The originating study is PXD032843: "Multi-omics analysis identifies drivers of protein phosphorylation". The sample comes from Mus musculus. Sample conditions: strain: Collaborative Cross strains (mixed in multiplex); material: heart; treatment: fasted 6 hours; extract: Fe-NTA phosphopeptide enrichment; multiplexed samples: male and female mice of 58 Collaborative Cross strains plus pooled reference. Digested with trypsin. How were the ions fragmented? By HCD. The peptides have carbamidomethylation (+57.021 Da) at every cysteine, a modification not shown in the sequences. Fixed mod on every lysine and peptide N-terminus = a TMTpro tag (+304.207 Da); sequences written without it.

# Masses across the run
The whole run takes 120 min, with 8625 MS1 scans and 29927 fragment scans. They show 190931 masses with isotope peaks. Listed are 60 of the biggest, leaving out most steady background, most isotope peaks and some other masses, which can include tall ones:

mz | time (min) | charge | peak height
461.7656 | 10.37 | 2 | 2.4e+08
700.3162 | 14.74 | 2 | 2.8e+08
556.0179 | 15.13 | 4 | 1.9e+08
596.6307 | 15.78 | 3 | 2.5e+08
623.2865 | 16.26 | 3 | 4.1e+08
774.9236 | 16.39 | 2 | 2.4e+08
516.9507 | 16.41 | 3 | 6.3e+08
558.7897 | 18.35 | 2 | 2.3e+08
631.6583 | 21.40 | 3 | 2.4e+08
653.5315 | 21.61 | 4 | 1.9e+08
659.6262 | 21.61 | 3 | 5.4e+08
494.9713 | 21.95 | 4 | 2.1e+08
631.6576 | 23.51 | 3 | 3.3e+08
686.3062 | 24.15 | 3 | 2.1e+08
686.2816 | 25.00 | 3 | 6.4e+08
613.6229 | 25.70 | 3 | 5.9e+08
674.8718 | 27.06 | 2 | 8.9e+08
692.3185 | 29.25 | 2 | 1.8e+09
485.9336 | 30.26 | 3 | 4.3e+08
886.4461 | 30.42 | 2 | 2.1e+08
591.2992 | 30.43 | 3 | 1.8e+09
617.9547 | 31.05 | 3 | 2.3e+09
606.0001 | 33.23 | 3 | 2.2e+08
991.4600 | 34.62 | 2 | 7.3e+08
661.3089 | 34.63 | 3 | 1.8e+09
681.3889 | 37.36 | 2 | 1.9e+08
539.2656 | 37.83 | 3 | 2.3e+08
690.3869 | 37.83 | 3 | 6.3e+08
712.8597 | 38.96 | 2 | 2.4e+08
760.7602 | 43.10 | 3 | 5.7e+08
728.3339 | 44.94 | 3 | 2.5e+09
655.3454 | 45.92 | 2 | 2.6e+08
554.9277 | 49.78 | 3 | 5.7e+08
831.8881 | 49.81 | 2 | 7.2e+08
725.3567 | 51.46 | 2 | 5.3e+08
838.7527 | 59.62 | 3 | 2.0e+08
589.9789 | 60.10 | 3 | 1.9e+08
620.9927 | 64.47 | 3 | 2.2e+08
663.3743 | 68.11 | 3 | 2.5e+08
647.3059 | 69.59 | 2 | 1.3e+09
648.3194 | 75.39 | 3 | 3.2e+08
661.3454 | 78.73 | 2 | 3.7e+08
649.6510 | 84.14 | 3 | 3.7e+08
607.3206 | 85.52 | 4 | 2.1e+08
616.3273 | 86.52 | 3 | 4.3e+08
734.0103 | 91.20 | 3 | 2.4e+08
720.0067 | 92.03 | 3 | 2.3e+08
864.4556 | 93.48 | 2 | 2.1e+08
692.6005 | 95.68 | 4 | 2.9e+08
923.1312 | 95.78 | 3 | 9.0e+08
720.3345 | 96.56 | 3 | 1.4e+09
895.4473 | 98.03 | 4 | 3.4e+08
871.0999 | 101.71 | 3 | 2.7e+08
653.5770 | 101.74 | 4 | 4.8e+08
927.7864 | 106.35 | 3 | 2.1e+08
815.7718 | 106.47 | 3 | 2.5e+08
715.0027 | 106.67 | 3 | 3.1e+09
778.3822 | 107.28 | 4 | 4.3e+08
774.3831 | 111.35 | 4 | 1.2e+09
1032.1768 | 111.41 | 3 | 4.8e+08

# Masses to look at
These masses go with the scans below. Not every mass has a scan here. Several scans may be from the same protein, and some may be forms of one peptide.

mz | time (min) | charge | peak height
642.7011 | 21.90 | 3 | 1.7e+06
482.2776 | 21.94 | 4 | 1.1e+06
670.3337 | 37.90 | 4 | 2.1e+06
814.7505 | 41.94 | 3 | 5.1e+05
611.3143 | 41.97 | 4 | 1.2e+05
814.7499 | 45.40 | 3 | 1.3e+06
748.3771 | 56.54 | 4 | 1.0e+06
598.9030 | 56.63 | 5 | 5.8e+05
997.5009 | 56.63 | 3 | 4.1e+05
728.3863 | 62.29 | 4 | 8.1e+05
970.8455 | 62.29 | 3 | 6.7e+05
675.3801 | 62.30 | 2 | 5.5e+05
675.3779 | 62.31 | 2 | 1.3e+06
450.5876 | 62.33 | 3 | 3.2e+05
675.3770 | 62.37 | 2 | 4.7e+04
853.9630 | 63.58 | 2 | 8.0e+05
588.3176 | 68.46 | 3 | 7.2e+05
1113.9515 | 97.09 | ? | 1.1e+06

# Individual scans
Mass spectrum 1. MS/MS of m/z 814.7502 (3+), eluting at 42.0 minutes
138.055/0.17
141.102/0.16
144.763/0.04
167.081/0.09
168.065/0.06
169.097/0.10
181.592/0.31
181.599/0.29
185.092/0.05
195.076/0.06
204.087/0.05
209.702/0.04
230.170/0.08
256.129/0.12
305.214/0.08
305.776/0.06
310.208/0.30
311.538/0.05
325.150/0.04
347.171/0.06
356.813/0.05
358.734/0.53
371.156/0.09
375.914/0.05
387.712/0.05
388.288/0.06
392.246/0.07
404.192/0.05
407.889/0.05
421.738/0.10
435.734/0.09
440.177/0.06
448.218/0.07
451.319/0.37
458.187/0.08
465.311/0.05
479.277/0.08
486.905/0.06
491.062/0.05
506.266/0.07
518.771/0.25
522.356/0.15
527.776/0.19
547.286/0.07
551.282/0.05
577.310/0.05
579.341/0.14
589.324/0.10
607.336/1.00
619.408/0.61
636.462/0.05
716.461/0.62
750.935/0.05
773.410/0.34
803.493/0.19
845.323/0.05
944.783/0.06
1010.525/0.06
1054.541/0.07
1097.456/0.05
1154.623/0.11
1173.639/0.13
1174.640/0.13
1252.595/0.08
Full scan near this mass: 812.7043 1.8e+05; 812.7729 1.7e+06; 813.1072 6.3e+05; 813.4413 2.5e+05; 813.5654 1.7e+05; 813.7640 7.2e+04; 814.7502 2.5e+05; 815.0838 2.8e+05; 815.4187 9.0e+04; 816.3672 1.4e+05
Ions assigned: 141.102 -> internal PA-CO | 167.081 -> internal SP-H2O | 169.097 -> internal PA | 185.092 -> internal SP | 256.129 -> internal PAS | 305.214 -> tag ion | 310.208 -> y3 2+ | 358.734 -> y4 2+ | 371.156 -> internal PASD | 392.246 -> b1 | 451.319 -> y1 | 458.187 -> internal PASDS | 479.277 -> b2 | 522.356 -> y2 | 579.341 -> a3 | 589.324 -> b3-H2O | 607.336 -> b3 | 619.408 -> y3 | 716.461 -> y4 | 773.410 -> b5-H3PO4 | 803.493 -> y5 | 1173.639 -> y9 | 1174.640 -> y9 isotope
First choice: SSQPS[+79.9663]PTTVPASDSPPAK
Estimated confidence: 0.98
Alternative assignments: -
From: MAP7 domain-containing protein 1 (Map7d1, A2AJI0)

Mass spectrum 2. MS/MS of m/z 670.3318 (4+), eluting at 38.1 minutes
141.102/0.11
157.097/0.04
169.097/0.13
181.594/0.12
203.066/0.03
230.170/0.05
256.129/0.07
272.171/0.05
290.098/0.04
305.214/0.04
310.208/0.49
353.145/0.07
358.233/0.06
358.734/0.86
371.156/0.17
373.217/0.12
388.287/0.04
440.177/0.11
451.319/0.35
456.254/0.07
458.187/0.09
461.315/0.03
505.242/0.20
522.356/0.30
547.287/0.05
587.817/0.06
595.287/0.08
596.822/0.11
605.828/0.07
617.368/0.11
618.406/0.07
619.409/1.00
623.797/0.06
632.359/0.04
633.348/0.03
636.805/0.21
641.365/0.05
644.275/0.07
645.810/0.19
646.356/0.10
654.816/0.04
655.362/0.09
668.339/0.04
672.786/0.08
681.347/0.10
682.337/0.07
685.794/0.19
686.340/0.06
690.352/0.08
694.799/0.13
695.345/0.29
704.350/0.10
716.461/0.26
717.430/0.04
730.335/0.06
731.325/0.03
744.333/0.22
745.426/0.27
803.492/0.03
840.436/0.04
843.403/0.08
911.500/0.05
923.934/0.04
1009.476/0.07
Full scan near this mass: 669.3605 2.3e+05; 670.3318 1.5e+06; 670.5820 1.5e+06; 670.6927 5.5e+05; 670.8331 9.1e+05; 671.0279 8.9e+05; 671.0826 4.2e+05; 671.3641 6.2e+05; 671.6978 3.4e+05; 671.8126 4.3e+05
Against scan 1, the neutral mass is about 236.07 Da heavier. The peaks in common include that scan's y1, y2, y3, y3 2+, y4, y4 2+ and y5. Shifted by that mass: that scan's b3 to 843.403 (b4 here).
Ions assigned: 141.102 -> internal PA-CO | 169.097 -> internal PA | 203.066 -> internal SD | 256.129 -> internal PAS | 290.098 -> internal SDS | 305.214 -> tag ion | 310.208 -> y3 2+ | 358.734 -> y4 2+ | 371.156 -> internal PASD | 373.217 -> b4-H3PO4 2+ | 451.319 -> y1 | 458.187 -> internal PASDS | 461.315 -> b1 | 505.242 -> b6-H3PO4 2+ | 522.356 -> y2 | 617.368 -> b3-H3PO4 | 619.409 -> y3 | 644.275 -> b8-H2O 2+ | 654.816 -> b9-H3PO4 2+ | 694.799 -> b9-H2O 2+ | 704.350 -> b10-H3PO4 2+ | 716.461 -> y4 | 744.333 -> b10-H2O 2+ | 745.426 -> b4-H3PO4 | 803.492 -> y5 | 843.403 -> b4 | 1009.476 -> b6-H3PO4
First choice: RS[+79.9663]SQPS[+79.9663]PTTVPASDSPPAK
Estimated confidence: 0.50
Alternative assignments: RSS[+79.9663]QPS[+79.9663]PTTVPASDSPPAK, probability 0.45
From: MAP7 domain-containing protein 1 (Map7d1, A2AJI0)

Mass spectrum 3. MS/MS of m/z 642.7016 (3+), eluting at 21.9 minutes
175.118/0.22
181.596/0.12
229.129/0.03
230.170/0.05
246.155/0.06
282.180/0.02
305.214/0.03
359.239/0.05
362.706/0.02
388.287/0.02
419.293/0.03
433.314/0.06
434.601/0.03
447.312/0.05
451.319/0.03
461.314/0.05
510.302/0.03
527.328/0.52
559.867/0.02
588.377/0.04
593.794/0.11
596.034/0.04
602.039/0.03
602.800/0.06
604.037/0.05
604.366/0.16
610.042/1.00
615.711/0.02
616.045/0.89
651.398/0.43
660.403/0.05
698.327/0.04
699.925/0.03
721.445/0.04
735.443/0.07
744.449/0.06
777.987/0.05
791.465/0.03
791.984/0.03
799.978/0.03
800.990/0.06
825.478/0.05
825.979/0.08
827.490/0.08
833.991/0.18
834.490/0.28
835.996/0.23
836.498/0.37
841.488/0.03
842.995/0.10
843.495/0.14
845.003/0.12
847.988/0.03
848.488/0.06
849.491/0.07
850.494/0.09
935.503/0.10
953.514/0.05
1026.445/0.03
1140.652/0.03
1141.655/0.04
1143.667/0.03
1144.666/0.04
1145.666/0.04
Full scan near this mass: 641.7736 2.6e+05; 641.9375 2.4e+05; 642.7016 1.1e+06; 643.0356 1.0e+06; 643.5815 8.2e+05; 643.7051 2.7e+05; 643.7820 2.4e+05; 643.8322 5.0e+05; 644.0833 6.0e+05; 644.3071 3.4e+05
Ions assigned: 175.118 -> y1 | 229.129 -> y2-NH3 | 246.155 -> y2 | 282.180 -> internal PAL | 305.214 -> tag ion | 359.239 -> y3 | 447.312 -> b2 2+ | 461.314 -> b1 | 510.302 -> y5-NH3 | 527.328 -> y5 | 559.867 -> b5 2+ | 588.377 -> b6 2+ | 610.042 -> parent-H3PO4 3+ | 651.398 -> b8-H3PO4 2+ | 699.925 -> b9-H3PO4 2+ | 735.443 -> b10-H3PO4 2+ | 791.984 -> b11-H3PO4 2+ | 935.503 -> y11-H3PO4
First choice: RKPGAGGS[+79.9663]PALAR
Estimated confidence: 0.99
Alternative assignments: -
From: MAP7 domain-containing protein 1 (Map7d1, A2AJI0)

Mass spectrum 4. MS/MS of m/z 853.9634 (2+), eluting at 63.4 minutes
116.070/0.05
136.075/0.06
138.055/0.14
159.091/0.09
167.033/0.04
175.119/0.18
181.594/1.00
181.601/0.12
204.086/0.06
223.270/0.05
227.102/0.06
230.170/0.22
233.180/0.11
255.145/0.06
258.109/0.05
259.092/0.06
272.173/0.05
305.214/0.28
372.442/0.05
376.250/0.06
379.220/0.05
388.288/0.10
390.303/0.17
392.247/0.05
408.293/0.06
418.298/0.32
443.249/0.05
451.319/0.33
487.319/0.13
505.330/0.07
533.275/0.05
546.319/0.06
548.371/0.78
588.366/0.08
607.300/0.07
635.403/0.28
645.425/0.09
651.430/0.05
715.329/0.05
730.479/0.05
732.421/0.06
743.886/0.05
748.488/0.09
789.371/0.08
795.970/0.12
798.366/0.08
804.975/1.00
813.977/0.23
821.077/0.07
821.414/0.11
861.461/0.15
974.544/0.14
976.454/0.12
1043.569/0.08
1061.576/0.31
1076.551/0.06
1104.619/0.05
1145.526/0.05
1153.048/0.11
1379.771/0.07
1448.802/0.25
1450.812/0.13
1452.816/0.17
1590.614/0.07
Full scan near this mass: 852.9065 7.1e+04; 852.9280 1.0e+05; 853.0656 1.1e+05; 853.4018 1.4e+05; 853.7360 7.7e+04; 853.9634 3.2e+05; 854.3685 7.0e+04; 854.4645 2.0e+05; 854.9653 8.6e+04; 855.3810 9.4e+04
Ions assigned: 305.214 -> tag ion | 390.303 -> a1 | 418.298 -> b1 | 451.319 -> y1 | 487.319 -> b2-H2O | 505.330 -> b2 | 548.371 -> y2 | 588.366 -> b3-H2O | 635.403 -> y3 | 730.479 -> y4-H2O | 732.421 -> b5-H3PO4 | 748.488 -> y4 | 804.975 -> parent-H3PO4 2+ | 861.461 -> b6-H3PO4 | 974.544 -> b7-H3PO4 | 1061.576 -> b8-H3PO4 | 1104.619 -> y8-H3PO4
First choice: LSTGS[+79.9663]ELSPK
Estimated confidence: 0.60
Alternative assignments: LST[+79.9663]GSELSPK, probability 0.35
From: MAP7 domain-containing protein 1 (Map7d1, A2AJI0)

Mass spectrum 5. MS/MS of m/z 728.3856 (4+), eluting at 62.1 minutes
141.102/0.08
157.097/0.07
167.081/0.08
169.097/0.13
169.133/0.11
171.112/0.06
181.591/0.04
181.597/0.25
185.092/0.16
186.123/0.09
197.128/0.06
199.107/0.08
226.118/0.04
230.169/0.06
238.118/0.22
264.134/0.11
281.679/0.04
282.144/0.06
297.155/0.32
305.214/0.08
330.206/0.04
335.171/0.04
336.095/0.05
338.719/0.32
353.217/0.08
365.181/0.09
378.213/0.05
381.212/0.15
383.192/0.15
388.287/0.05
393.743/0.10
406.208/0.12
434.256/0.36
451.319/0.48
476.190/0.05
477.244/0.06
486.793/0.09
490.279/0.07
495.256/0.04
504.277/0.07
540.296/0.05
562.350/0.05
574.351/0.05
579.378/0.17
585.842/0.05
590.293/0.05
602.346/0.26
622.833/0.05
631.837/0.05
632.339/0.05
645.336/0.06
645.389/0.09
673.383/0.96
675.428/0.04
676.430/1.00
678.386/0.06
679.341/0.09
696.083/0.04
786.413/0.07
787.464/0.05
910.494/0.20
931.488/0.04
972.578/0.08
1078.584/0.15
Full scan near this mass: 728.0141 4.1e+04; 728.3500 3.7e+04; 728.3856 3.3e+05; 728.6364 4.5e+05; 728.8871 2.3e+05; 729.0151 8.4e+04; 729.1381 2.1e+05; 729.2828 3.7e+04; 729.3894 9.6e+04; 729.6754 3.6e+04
Ions assigned: 141.102 -> internal PA-CO | 157.097 -> internal PS-CO | 167.081 -> internal PS-H2O | 169.097 -> internal PA | 169.133 -> internal PV-CO | 171.112 -> internal PT-CO | 185.092 -> internal PS | 197.128 -> internal PV | 199.107 -> internal PT | 226.118 -> internal QP | 264.134 -> internal PSP-H2O | 281.679 -> y2-NH3 2+ | 282.144 -> internal PSP | 297.155 -> internal PAQ | 305.214 -> tag ion | 330.206 -> y3-NH3 2+ | 336.095 -> internal PAS[+79.9663] | 338.719 -> y3 2+ | 381.212 -> internal PSPV | 383.192 -> internal PSPT | 434.256 -> b1 | 451.319 -> y1 | 486.793 -> y6 2+ | 495.256 -> internal PTPAQ | 562.350 -> y2-NH3 | 574.351 -> a3 | 579.378 -> y2 | 585.842 -> y8 2+ | 602.346 -> b3 | 645.389 -> a4 | 673.383 -> b4 | 676.430 -> y3 | 787.464 -> y4-NH3 | 910.494 -> b7-H3PO4 | 972.578 -> y6 | 1078.584 -> b9-H3PO4
First choice: EPAAPAS[+79.9663]PAPSPVPSPTPAQPQK
Estimated confidence: 0.85
Alternative assignments: something else, probability 0.15
From: MAP7 domain-containing protein 1 (Map7d1, A2AJI0)

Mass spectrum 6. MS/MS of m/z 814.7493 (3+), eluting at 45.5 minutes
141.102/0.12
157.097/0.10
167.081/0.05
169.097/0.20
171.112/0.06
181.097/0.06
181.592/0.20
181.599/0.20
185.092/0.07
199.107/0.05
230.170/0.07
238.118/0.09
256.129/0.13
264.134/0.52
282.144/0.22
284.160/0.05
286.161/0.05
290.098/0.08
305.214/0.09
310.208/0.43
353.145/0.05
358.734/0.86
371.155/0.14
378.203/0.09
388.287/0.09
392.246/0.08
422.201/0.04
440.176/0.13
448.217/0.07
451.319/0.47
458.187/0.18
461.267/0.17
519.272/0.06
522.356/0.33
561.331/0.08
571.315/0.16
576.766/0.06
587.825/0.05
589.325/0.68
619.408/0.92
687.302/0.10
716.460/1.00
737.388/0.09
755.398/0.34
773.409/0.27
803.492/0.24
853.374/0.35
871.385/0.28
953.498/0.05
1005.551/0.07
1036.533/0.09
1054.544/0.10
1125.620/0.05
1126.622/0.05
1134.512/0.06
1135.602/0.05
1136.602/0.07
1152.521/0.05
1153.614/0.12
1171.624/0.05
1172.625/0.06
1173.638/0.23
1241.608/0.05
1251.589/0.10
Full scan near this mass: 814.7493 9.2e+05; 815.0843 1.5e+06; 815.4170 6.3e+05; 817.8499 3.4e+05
Same precursor as scan 1, but 3 min later. A modification may sit on another residue here, which would move the fragments between the two sites. Shared peaks include that scan's y1, y2, y3, y3 2+, y4, y4 2+, y5 and y9.
Ions assigned: 141.102 -> internal PA-CO | 157.097 -> internal PS-CO | 167.081 -> internal PS-H2O | 169.097 -> internal PA | 171.112 -> internal PT-CO | 181.097 -> internal PT-H2O | 185.092 -> internal PS | 199.107 -> internal PT | 238.118 -> internal PAS-H2O | 256.129 -> internal PAS | 264.134 -> internal PSP-H2O | 282.144 -> internal PSP | 290.098 -> internal SDS | 305.214 -> tag ion | 310.208 -> y3 2+ | 358.734 -> y4 2+ | 371.155 -> internal PASD | 392.246 -> b1 | 451.319 -> y1 | 458.187 -> internal PASDS | 461.267 -> b2-H3PO4 | 522.356 -> y2 | 589.325 -> b3-H3PO4 | 619.408 -> y3 | 687.302 -> b3 | 716.460 -> y4 | 773.409 -> b5-H3PO4 | 803.492 -> y5 | 853.374 -> b5-H2O | 871.385 -> b5 | 1005.551 -> y7 | 1152.521 -> b8-H2O | 1171.624 -> b9-H3PO4 | 1172.625 -> b9-H3PO4 isotope | 1173.638 -> y9 | 1251.589 -> b9-H2O
First choice: SS[+79.9663]QPSPTTVPASDSPPAK
Estimated confidence: 0.95
Alternative assignments: -
From: MAP7 domain-containing protein 1 (Map7d1, A2AJI0)

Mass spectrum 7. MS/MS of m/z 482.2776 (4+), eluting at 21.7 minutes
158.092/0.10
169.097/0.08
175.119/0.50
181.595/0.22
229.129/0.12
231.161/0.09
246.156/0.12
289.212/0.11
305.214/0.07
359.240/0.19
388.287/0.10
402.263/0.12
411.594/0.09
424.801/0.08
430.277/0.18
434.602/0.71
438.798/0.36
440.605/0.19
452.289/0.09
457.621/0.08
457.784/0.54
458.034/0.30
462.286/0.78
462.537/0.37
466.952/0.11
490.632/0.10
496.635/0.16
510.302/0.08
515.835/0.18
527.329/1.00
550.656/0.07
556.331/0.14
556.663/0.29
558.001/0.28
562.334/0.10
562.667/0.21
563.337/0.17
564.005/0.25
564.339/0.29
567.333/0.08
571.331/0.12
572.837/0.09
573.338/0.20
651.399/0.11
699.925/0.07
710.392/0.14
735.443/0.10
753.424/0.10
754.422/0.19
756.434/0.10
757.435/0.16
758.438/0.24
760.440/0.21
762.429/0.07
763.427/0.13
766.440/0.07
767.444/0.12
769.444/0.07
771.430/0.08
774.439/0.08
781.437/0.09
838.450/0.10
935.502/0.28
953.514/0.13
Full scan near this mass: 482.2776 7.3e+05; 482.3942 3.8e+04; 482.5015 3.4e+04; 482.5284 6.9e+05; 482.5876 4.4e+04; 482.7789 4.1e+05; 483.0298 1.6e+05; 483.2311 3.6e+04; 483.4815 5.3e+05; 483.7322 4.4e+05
Same neutral mass as scan 3, in a different charge state and at about the same time. Recurring here: scan 3's y1, y2, y3 and y5.
Ions assigned: 158.092 -> y1-NH3 | 175.119 -> y1 | 229.129 -> y2-NH3 | 231.161 -> b1 2+ | 246.156 -> y2 | 305.214 -> tag ion | 359.240 -> y3 | 411.594 -> b7 3+ | 430.277 -> y4 | 438.798 -> b2-NH3 2+ | 457.784 -> parent-H3PO4 4+ | 458.034 -> parent-H3PO4 4+ isotope | 510.302 -> y5-NH3 | 515.835 -> b4-NH3 2+ | 527.329 -> y5 | 651.399 -> b8-H3PO4 2+ | 699.925 -> b9-H3PO4 2+ | 710.392 -> y8-H3PO4 | 735.443 -> b10-H3PO4 2+ | 781.437 -> y9-H3PO4 | 838.450 -> y10-H3PO4 | 935.502 -> y11-H3PO4
First choice: RKPGAGGS[+79.9663]PALAR
Estimated confidence: 0.99
Alternative assignments: -
From: MAP7 domain-containing protein 1 (Map7d1, A2AJI0)

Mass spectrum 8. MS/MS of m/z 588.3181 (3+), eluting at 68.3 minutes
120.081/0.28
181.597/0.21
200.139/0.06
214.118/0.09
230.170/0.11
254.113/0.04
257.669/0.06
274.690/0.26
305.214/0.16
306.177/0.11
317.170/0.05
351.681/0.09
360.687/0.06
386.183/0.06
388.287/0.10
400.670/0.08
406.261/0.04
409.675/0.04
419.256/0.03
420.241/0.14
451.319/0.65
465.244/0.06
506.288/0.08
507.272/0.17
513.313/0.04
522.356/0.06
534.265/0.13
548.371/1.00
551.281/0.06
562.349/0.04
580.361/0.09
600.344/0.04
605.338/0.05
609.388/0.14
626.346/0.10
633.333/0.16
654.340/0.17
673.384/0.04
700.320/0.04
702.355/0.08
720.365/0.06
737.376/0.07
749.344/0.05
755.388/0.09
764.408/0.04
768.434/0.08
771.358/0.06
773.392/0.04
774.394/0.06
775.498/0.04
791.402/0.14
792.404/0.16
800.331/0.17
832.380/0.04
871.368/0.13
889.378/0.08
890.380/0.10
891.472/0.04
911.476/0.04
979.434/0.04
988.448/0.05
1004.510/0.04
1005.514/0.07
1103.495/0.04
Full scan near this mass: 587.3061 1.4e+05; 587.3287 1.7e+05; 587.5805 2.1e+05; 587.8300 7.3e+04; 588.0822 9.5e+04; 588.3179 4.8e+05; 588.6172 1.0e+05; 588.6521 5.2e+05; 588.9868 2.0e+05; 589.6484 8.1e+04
Ions assigned: 214.118 -> internal VN | 274.690 -> y2 2+ | 305.214 -> tag ion | 451.319 -> y1 | 465.244 -> b1 | 534.265 -> b2-H3PO4 | 548.371 -> y2 | 633.333 -> b3-H3PO4 | 720.365 -> b4-H3PO4 | 775.498 -> y4 | 791.402 -> b5-H3PO4 | 800.331 -> b4-H2O | 871.368 -> b5-H2O | 889.378 -> b5 | 988.448 -> b6 | 1004.510 -> b7-H3PO4
First choice: CS[+79.9663]VSAVNLPK
Estimated confidence: 0.99
Alternative assignments: -
From: MAP7 domain-containing protein 1 (Map7d1, A2AJI0)

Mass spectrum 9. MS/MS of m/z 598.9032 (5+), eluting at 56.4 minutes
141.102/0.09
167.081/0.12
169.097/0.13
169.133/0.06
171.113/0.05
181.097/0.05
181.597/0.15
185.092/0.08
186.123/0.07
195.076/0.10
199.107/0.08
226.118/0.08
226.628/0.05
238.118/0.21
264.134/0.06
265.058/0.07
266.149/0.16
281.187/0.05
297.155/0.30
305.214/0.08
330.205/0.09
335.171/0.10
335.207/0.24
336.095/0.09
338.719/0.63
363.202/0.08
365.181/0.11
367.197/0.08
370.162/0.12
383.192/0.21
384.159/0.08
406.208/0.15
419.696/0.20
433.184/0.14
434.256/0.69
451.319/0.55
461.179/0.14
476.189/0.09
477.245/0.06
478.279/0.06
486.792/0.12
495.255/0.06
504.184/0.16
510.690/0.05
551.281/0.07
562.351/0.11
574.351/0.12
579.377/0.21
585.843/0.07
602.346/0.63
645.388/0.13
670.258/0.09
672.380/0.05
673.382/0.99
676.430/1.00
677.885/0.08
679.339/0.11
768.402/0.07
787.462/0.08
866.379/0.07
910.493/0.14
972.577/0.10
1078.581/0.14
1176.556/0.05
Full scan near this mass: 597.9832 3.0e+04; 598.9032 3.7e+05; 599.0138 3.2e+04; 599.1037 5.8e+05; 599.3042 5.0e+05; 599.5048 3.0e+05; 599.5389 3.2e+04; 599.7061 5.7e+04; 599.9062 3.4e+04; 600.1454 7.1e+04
Compared with scan 5, the neutral mass is about 79.97 Da heavier. Shared peaks include scan 5's b4, y1, y2, y3, y3 2+, y6, y6 2+ and y8 2+.
Ions assigned: 141.102 -> internal PA-CO | 167.081 -> internal PS-H2O | 169.097 -> internal PA | 171.113 -> internal PT-CO | 181.097 -> internal PT-H2O | 185.092 -> internal PS | 199.107 -> internal PT | 226.118 -> internal QP | 265.058 -> internal S[+79.9663]P | 266.149 -> internal PAP | 297.155 -> internal PAQ | 305.214 -> tag ion | 330.205 -> y3-NH3 2+ | 336.095 -> internal PAS[+79.9663] | 338.719 -> y3 2+ | 367.197 -> internal PTPA | 383.192 -> internal PSPT | 434.256 -> b1 | 451.319 -> y1 | 461.179 -> internal PS[+79.9663]PV | 478.279 -> y6-NH3 2+ | 486.792 -> y6 2+ | 495.255 -> internal PTPAQ | 504.184 -> internal PAS[+79.9663]PA | 551.281 -> internal PSPTPA | 562.351 -> y2-NH3 | 574.351 -> a3 | 579.377 -> y2 | 585.843 -> y8 2+ | 602.346 -> b3 | 645.388 -> a4 | 673.382 -> b4 | 676.430 -> y3 | 677.885 -> y10 2+ | 787.462 -> y4-NH3 | 910.493 -> b7-H3PO4 | 972.577 -> y6 | 1078.581 -> b9-H3PO4 | 1176.556 -> b9
First choice: EPAAPAS[+79.9663]PAPS[+79.9663]PVPSPTPAQPQK
Estimated confidence: 0.90
Alternative assignments: EPAAPAS[+79.9663]PAPSPVPS[+79.9663]PTPAQPQK, probability 0.05
From: MAP7 domain-containing protein 1 (Map7d1, A2AJI0)

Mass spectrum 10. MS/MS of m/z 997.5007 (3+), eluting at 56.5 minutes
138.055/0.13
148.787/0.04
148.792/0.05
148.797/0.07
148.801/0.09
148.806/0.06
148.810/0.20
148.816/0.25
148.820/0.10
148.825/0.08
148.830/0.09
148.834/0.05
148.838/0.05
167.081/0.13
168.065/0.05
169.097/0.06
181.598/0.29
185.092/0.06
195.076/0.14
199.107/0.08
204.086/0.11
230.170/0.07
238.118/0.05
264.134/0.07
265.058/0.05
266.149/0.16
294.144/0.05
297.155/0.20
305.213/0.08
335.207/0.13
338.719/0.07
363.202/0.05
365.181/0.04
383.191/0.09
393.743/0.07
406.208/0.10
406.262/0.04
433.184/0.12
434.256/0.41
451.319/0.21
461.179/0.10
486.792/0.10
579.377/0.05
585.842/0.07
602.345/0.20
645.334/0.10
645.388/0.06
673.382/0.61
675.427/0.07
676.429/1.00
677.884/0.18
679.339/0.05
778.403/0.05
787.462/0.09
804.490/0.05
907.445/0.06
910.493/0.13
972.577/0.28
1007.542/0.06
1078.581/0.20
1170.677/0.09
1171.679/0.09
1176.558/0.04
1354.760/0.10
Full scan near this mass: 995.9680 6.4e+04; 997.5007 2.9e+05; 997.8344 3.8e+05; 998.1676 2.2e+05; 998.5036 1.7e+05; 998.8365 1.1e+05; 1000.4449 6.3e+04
Same neutral mass as scan 9, in a different charge state and at about the same time. Shared peaks include scan 9's y1, y2, y3, y3 2+, y6, y6 2+, y8 2+ and y10 2+.
Ions assigned: 167.081 -> internal PS-H2O | 169.097 -> internal PA | 185.092 -> internal PS | 199.107 -> internal PT | 265.058 -> internal S[+79.9663]P | 266.149 -> internal PAP | 297.155 -> internal PAQ | 305.213 -> tag ion | 338.719 -> y3 2+ | 383.191 -> internal PSPT | 406.262 -> a1 | 434.256 -> b1 | 451.319 -> y1 | 461.179 -> internal PS[+79.9663]PV | 486.792 -> y6 2+ | 579.377 -> y2 | 585.842 -> y8 2+ | 602.345 -> b3 | 645.388 -> a4 | 673.382 -> b4 | 676.429 -> y3 | 677.884 -> y10 2+ | 787.462 -> y4-NH3 | 804.490 -> y4 | 910.493 -> b7-H3PO4 | 972.577 -> y6 | 1007.542 -> b8-H3PO4 | 1078.581 -> b9-H3PO4 | 1170.677 -> y8 | 1171.679 -> y8 isotope | 1176.558 -> b9 | 1354.760 -> y10
First choice: EPAAPAS[+79.9663]PAPS[+79.9663]PVPSPTPAQPQK
Estimated confidence: 0.99
Alternative assignments: -
From: MAP7 domain-containing protein 1 (Map7d1, A2AJI0)

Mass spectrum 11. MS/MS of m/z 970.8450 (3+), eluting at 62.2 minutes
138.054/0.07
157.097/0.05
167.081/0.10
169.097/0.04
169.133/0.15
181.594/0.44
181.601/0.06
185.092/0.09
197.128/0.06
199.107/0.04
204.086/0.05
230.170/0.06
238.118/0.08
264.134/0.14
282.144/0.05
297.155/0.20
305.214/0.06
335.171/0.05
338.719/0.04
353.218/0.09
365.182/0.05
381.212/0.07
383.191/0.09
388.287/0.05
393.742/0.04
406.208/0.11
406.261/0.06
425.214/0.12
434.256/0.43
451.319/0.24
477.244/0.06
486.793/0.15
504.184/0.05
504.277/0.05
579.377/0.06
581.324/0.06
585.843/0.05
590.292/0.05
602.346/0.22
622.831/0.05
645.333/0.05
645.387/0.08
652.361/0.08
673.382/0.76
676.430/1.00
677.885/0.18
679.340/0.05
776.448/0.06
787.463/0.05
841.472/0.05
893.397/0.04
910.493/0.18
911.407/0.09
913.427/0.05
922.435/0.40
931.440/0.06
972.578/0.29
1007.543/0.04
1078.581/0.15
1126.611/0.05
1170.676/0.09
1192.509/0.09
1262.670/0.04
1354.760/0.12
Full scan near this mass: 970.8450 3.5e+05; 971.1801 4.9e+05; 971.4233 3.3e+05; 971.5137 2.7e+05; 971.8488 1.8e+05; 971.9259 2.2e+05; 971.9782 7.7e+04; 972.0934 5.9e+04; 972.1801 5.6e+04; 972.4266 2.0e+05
The same neutral mass as scan 5, at another charge and at about the same time. The peaks in common include that scan's b4, y1, y2, y3, y3 2+, y6, y6 2+ and y8 2+.
Ions assigned: 157.097 -> internal PS-CO | 167.081 -> internal PS-H2O | 169.097 -> internal PA | 169.133 -> internal PV-CO | 185.092 -> internal PS | 197.128 -> internal PV | 199.107 -> internal PT | 264.134 -> internal PSP-H2O | 282.144 -> internal PSP | 297.155 -> internal PAQ | 305.214 -> tag ion | 338.719 -> y3 2+ | 381.212 -> internal PSPV | 383.191 -> internal PSPT | 406.261 -> a1 | 425.214 -> internal AQPQ | 434.256 -> b1 | 451.319 -> y1 | 486.793 -> y6 2+ | 504.184 -> internal PAS[+79.9663]PA | 579.377 -> y2 | 585.843 -> y8 2+ | 602.346 -> b3 | 645.387 -> a4 | 673.382 -> b4 | 676.430 -> y3 | 677.885 -> y10 2+ | 787.463 -> y4-NH3 | 841.472 -> b6 | 910.493 -> b7-H3PO4 | 972.578 -> y6 | 1007.543 -> b8-H3PO4 | 1078.581 -> b9-H3PO4 | 1170.676 -> y8 | 1262.670 -> b11-H3PO4 | 1354.760 -> y10
First choice: EPAAPAS[+79.9663]PAPSPVPSPTPAQPQK
Estimated confidence: 0.98
Alternative assignments: -
From: MAP7 domain-containing protein 1 (Map7d1, A2AJI0)

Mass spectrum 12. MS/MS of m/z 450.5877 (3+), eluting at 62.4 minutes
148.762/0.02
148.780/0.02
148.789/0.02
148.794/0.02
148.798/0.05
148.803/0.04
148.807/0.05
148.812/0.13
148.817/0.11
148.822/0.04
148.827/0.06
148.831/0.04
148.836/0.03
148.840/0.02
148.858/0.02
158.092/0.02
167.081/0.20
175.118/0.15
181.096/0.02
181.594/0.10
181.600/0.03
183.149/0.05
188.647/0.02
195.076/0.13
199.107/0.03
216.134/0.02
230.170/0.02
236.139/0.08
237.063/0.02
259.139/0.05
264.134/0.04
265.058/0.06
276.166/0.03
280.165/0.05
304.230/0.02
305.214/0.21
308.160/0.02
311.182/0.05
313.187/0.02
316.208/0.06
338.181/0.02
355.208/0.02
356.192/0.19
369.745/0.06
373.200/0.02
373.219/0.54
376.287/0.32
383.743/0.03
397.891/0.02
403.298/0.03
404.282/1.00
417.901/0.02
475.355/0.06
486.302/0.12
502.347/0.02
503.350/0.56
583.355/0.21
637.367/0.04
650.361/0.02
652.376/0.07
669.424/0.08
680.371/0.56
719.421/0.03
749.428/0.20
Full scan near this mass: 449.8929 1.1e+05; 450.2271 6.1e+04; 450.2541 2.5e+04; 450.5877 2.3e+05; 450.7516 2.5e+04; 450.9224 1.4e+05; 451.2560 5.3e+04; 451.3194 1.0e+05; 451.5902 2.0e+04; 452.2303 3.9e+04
Ions assigned: 158.092 -> y1-NH3 | 175.118 -> y1 | 181.096 -> internal PT-H2O | 199.107 -> internal PT | 237.063 -> internal PS[+79.9663]-CO | 259.139 -> y2-NH3 | 265.058 -> internal PS[+79.9663] | 276.166 -> y2 | 305.214 -> tag ion | 355.208 -> y3-H2O | 356.192 -> y3-NH3 | 373.219 -> y3 | 376.287 -> a1 | 404.282 -> b1 | 475.355 -> a2 | 486.302 -> y4 | 503.350 -> b2 | 583.355 -> y5 | 652.376 -> y6-H3PO4 | 669.424 -> b4-H3PO4 | 749.428 -> y7-H3PO4
First choice: VVPS[+79.9663]PLPTR
Estimated confidence: 0.99
Alternative assignments: -
From: Calcium-regulated heat stable protein 1 (Carhsp1, Q9CR86)

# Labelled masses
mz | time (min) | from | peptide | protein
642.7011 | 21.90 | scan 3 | RKPGAGGS[+79.9663]PALAR | Map7d1
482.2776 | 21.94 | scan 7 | RKPGAGGS[+79.9663]PALAR | Map7d1
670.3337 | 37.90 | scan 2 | RS[+79.9663]SQPS[+79.9663]PTTVPASDSPPAK (site uncertain) | Map7d1
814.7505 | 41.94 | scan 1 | SSQPS[+79.9663]PTTVPASDSPPAK | Map7d1
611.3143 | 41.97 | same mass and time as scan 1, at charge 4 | SSQPS[+79.9663]PTTVPASDSPPAK | Map7d1
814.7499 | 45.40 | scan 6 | SS[+79.9663]QPSPTTVPASDSPPAK | Map7d1
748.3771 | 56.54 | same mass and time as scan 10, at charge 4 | EPAAPAS[+79.9663]PAPS[+79.9663]PVPSPTPAQPQK | Map7d1
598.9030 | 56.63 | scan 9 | EPAAPAS[+79.9663]PAPS[+79.9663]PVPSPTPAQPQK (site uncertain) | Map7d1
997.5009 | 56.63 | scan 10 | EPAAPAS[+79.9663]PAPS[+79.9663]PVPSPTPAQPQK | Map7d1
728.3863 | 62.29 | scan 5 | EPAAPAS[+79.9663]PAPSPVPSPTPAQPQK | Map7d1
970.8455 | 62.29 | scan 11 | EPAAPAS[+79.9663]PAPSPVPSPTPAQPQK | Map7d1
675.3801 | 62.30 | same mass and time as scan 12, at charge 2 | VVPS[+79.9663]PLPTR | Carhsp1
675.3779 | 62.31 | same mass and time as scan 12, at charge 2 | VVPS[+79.9663]PLPTR | Carhsp1
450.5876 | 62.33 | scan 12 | VVPS[+79.9663]PLPTR | Carhsp1
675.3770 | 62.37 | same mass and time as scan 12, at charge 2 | VVPS[+79.9663]PLPTR | Carhsp1
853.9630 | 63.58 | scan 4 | LSTGS[+79.9663]ELSPK (site uncertain) | Map7d1
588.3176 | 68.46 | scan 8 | CS[+79.9663]VSAVNLPK | Map7d1
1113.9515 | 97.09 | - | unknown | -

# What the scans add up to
- Scans 1, 2, 3, 4, 5, 6, 7, 8, 9, 10 and 11: 6 peptides of MAP7 domain-containing protein 1 (Map7d1, A2AJI0). These scans cover residues 113-131, 253-262, 394-406, 453-462 and 538-560 of its 846 residues.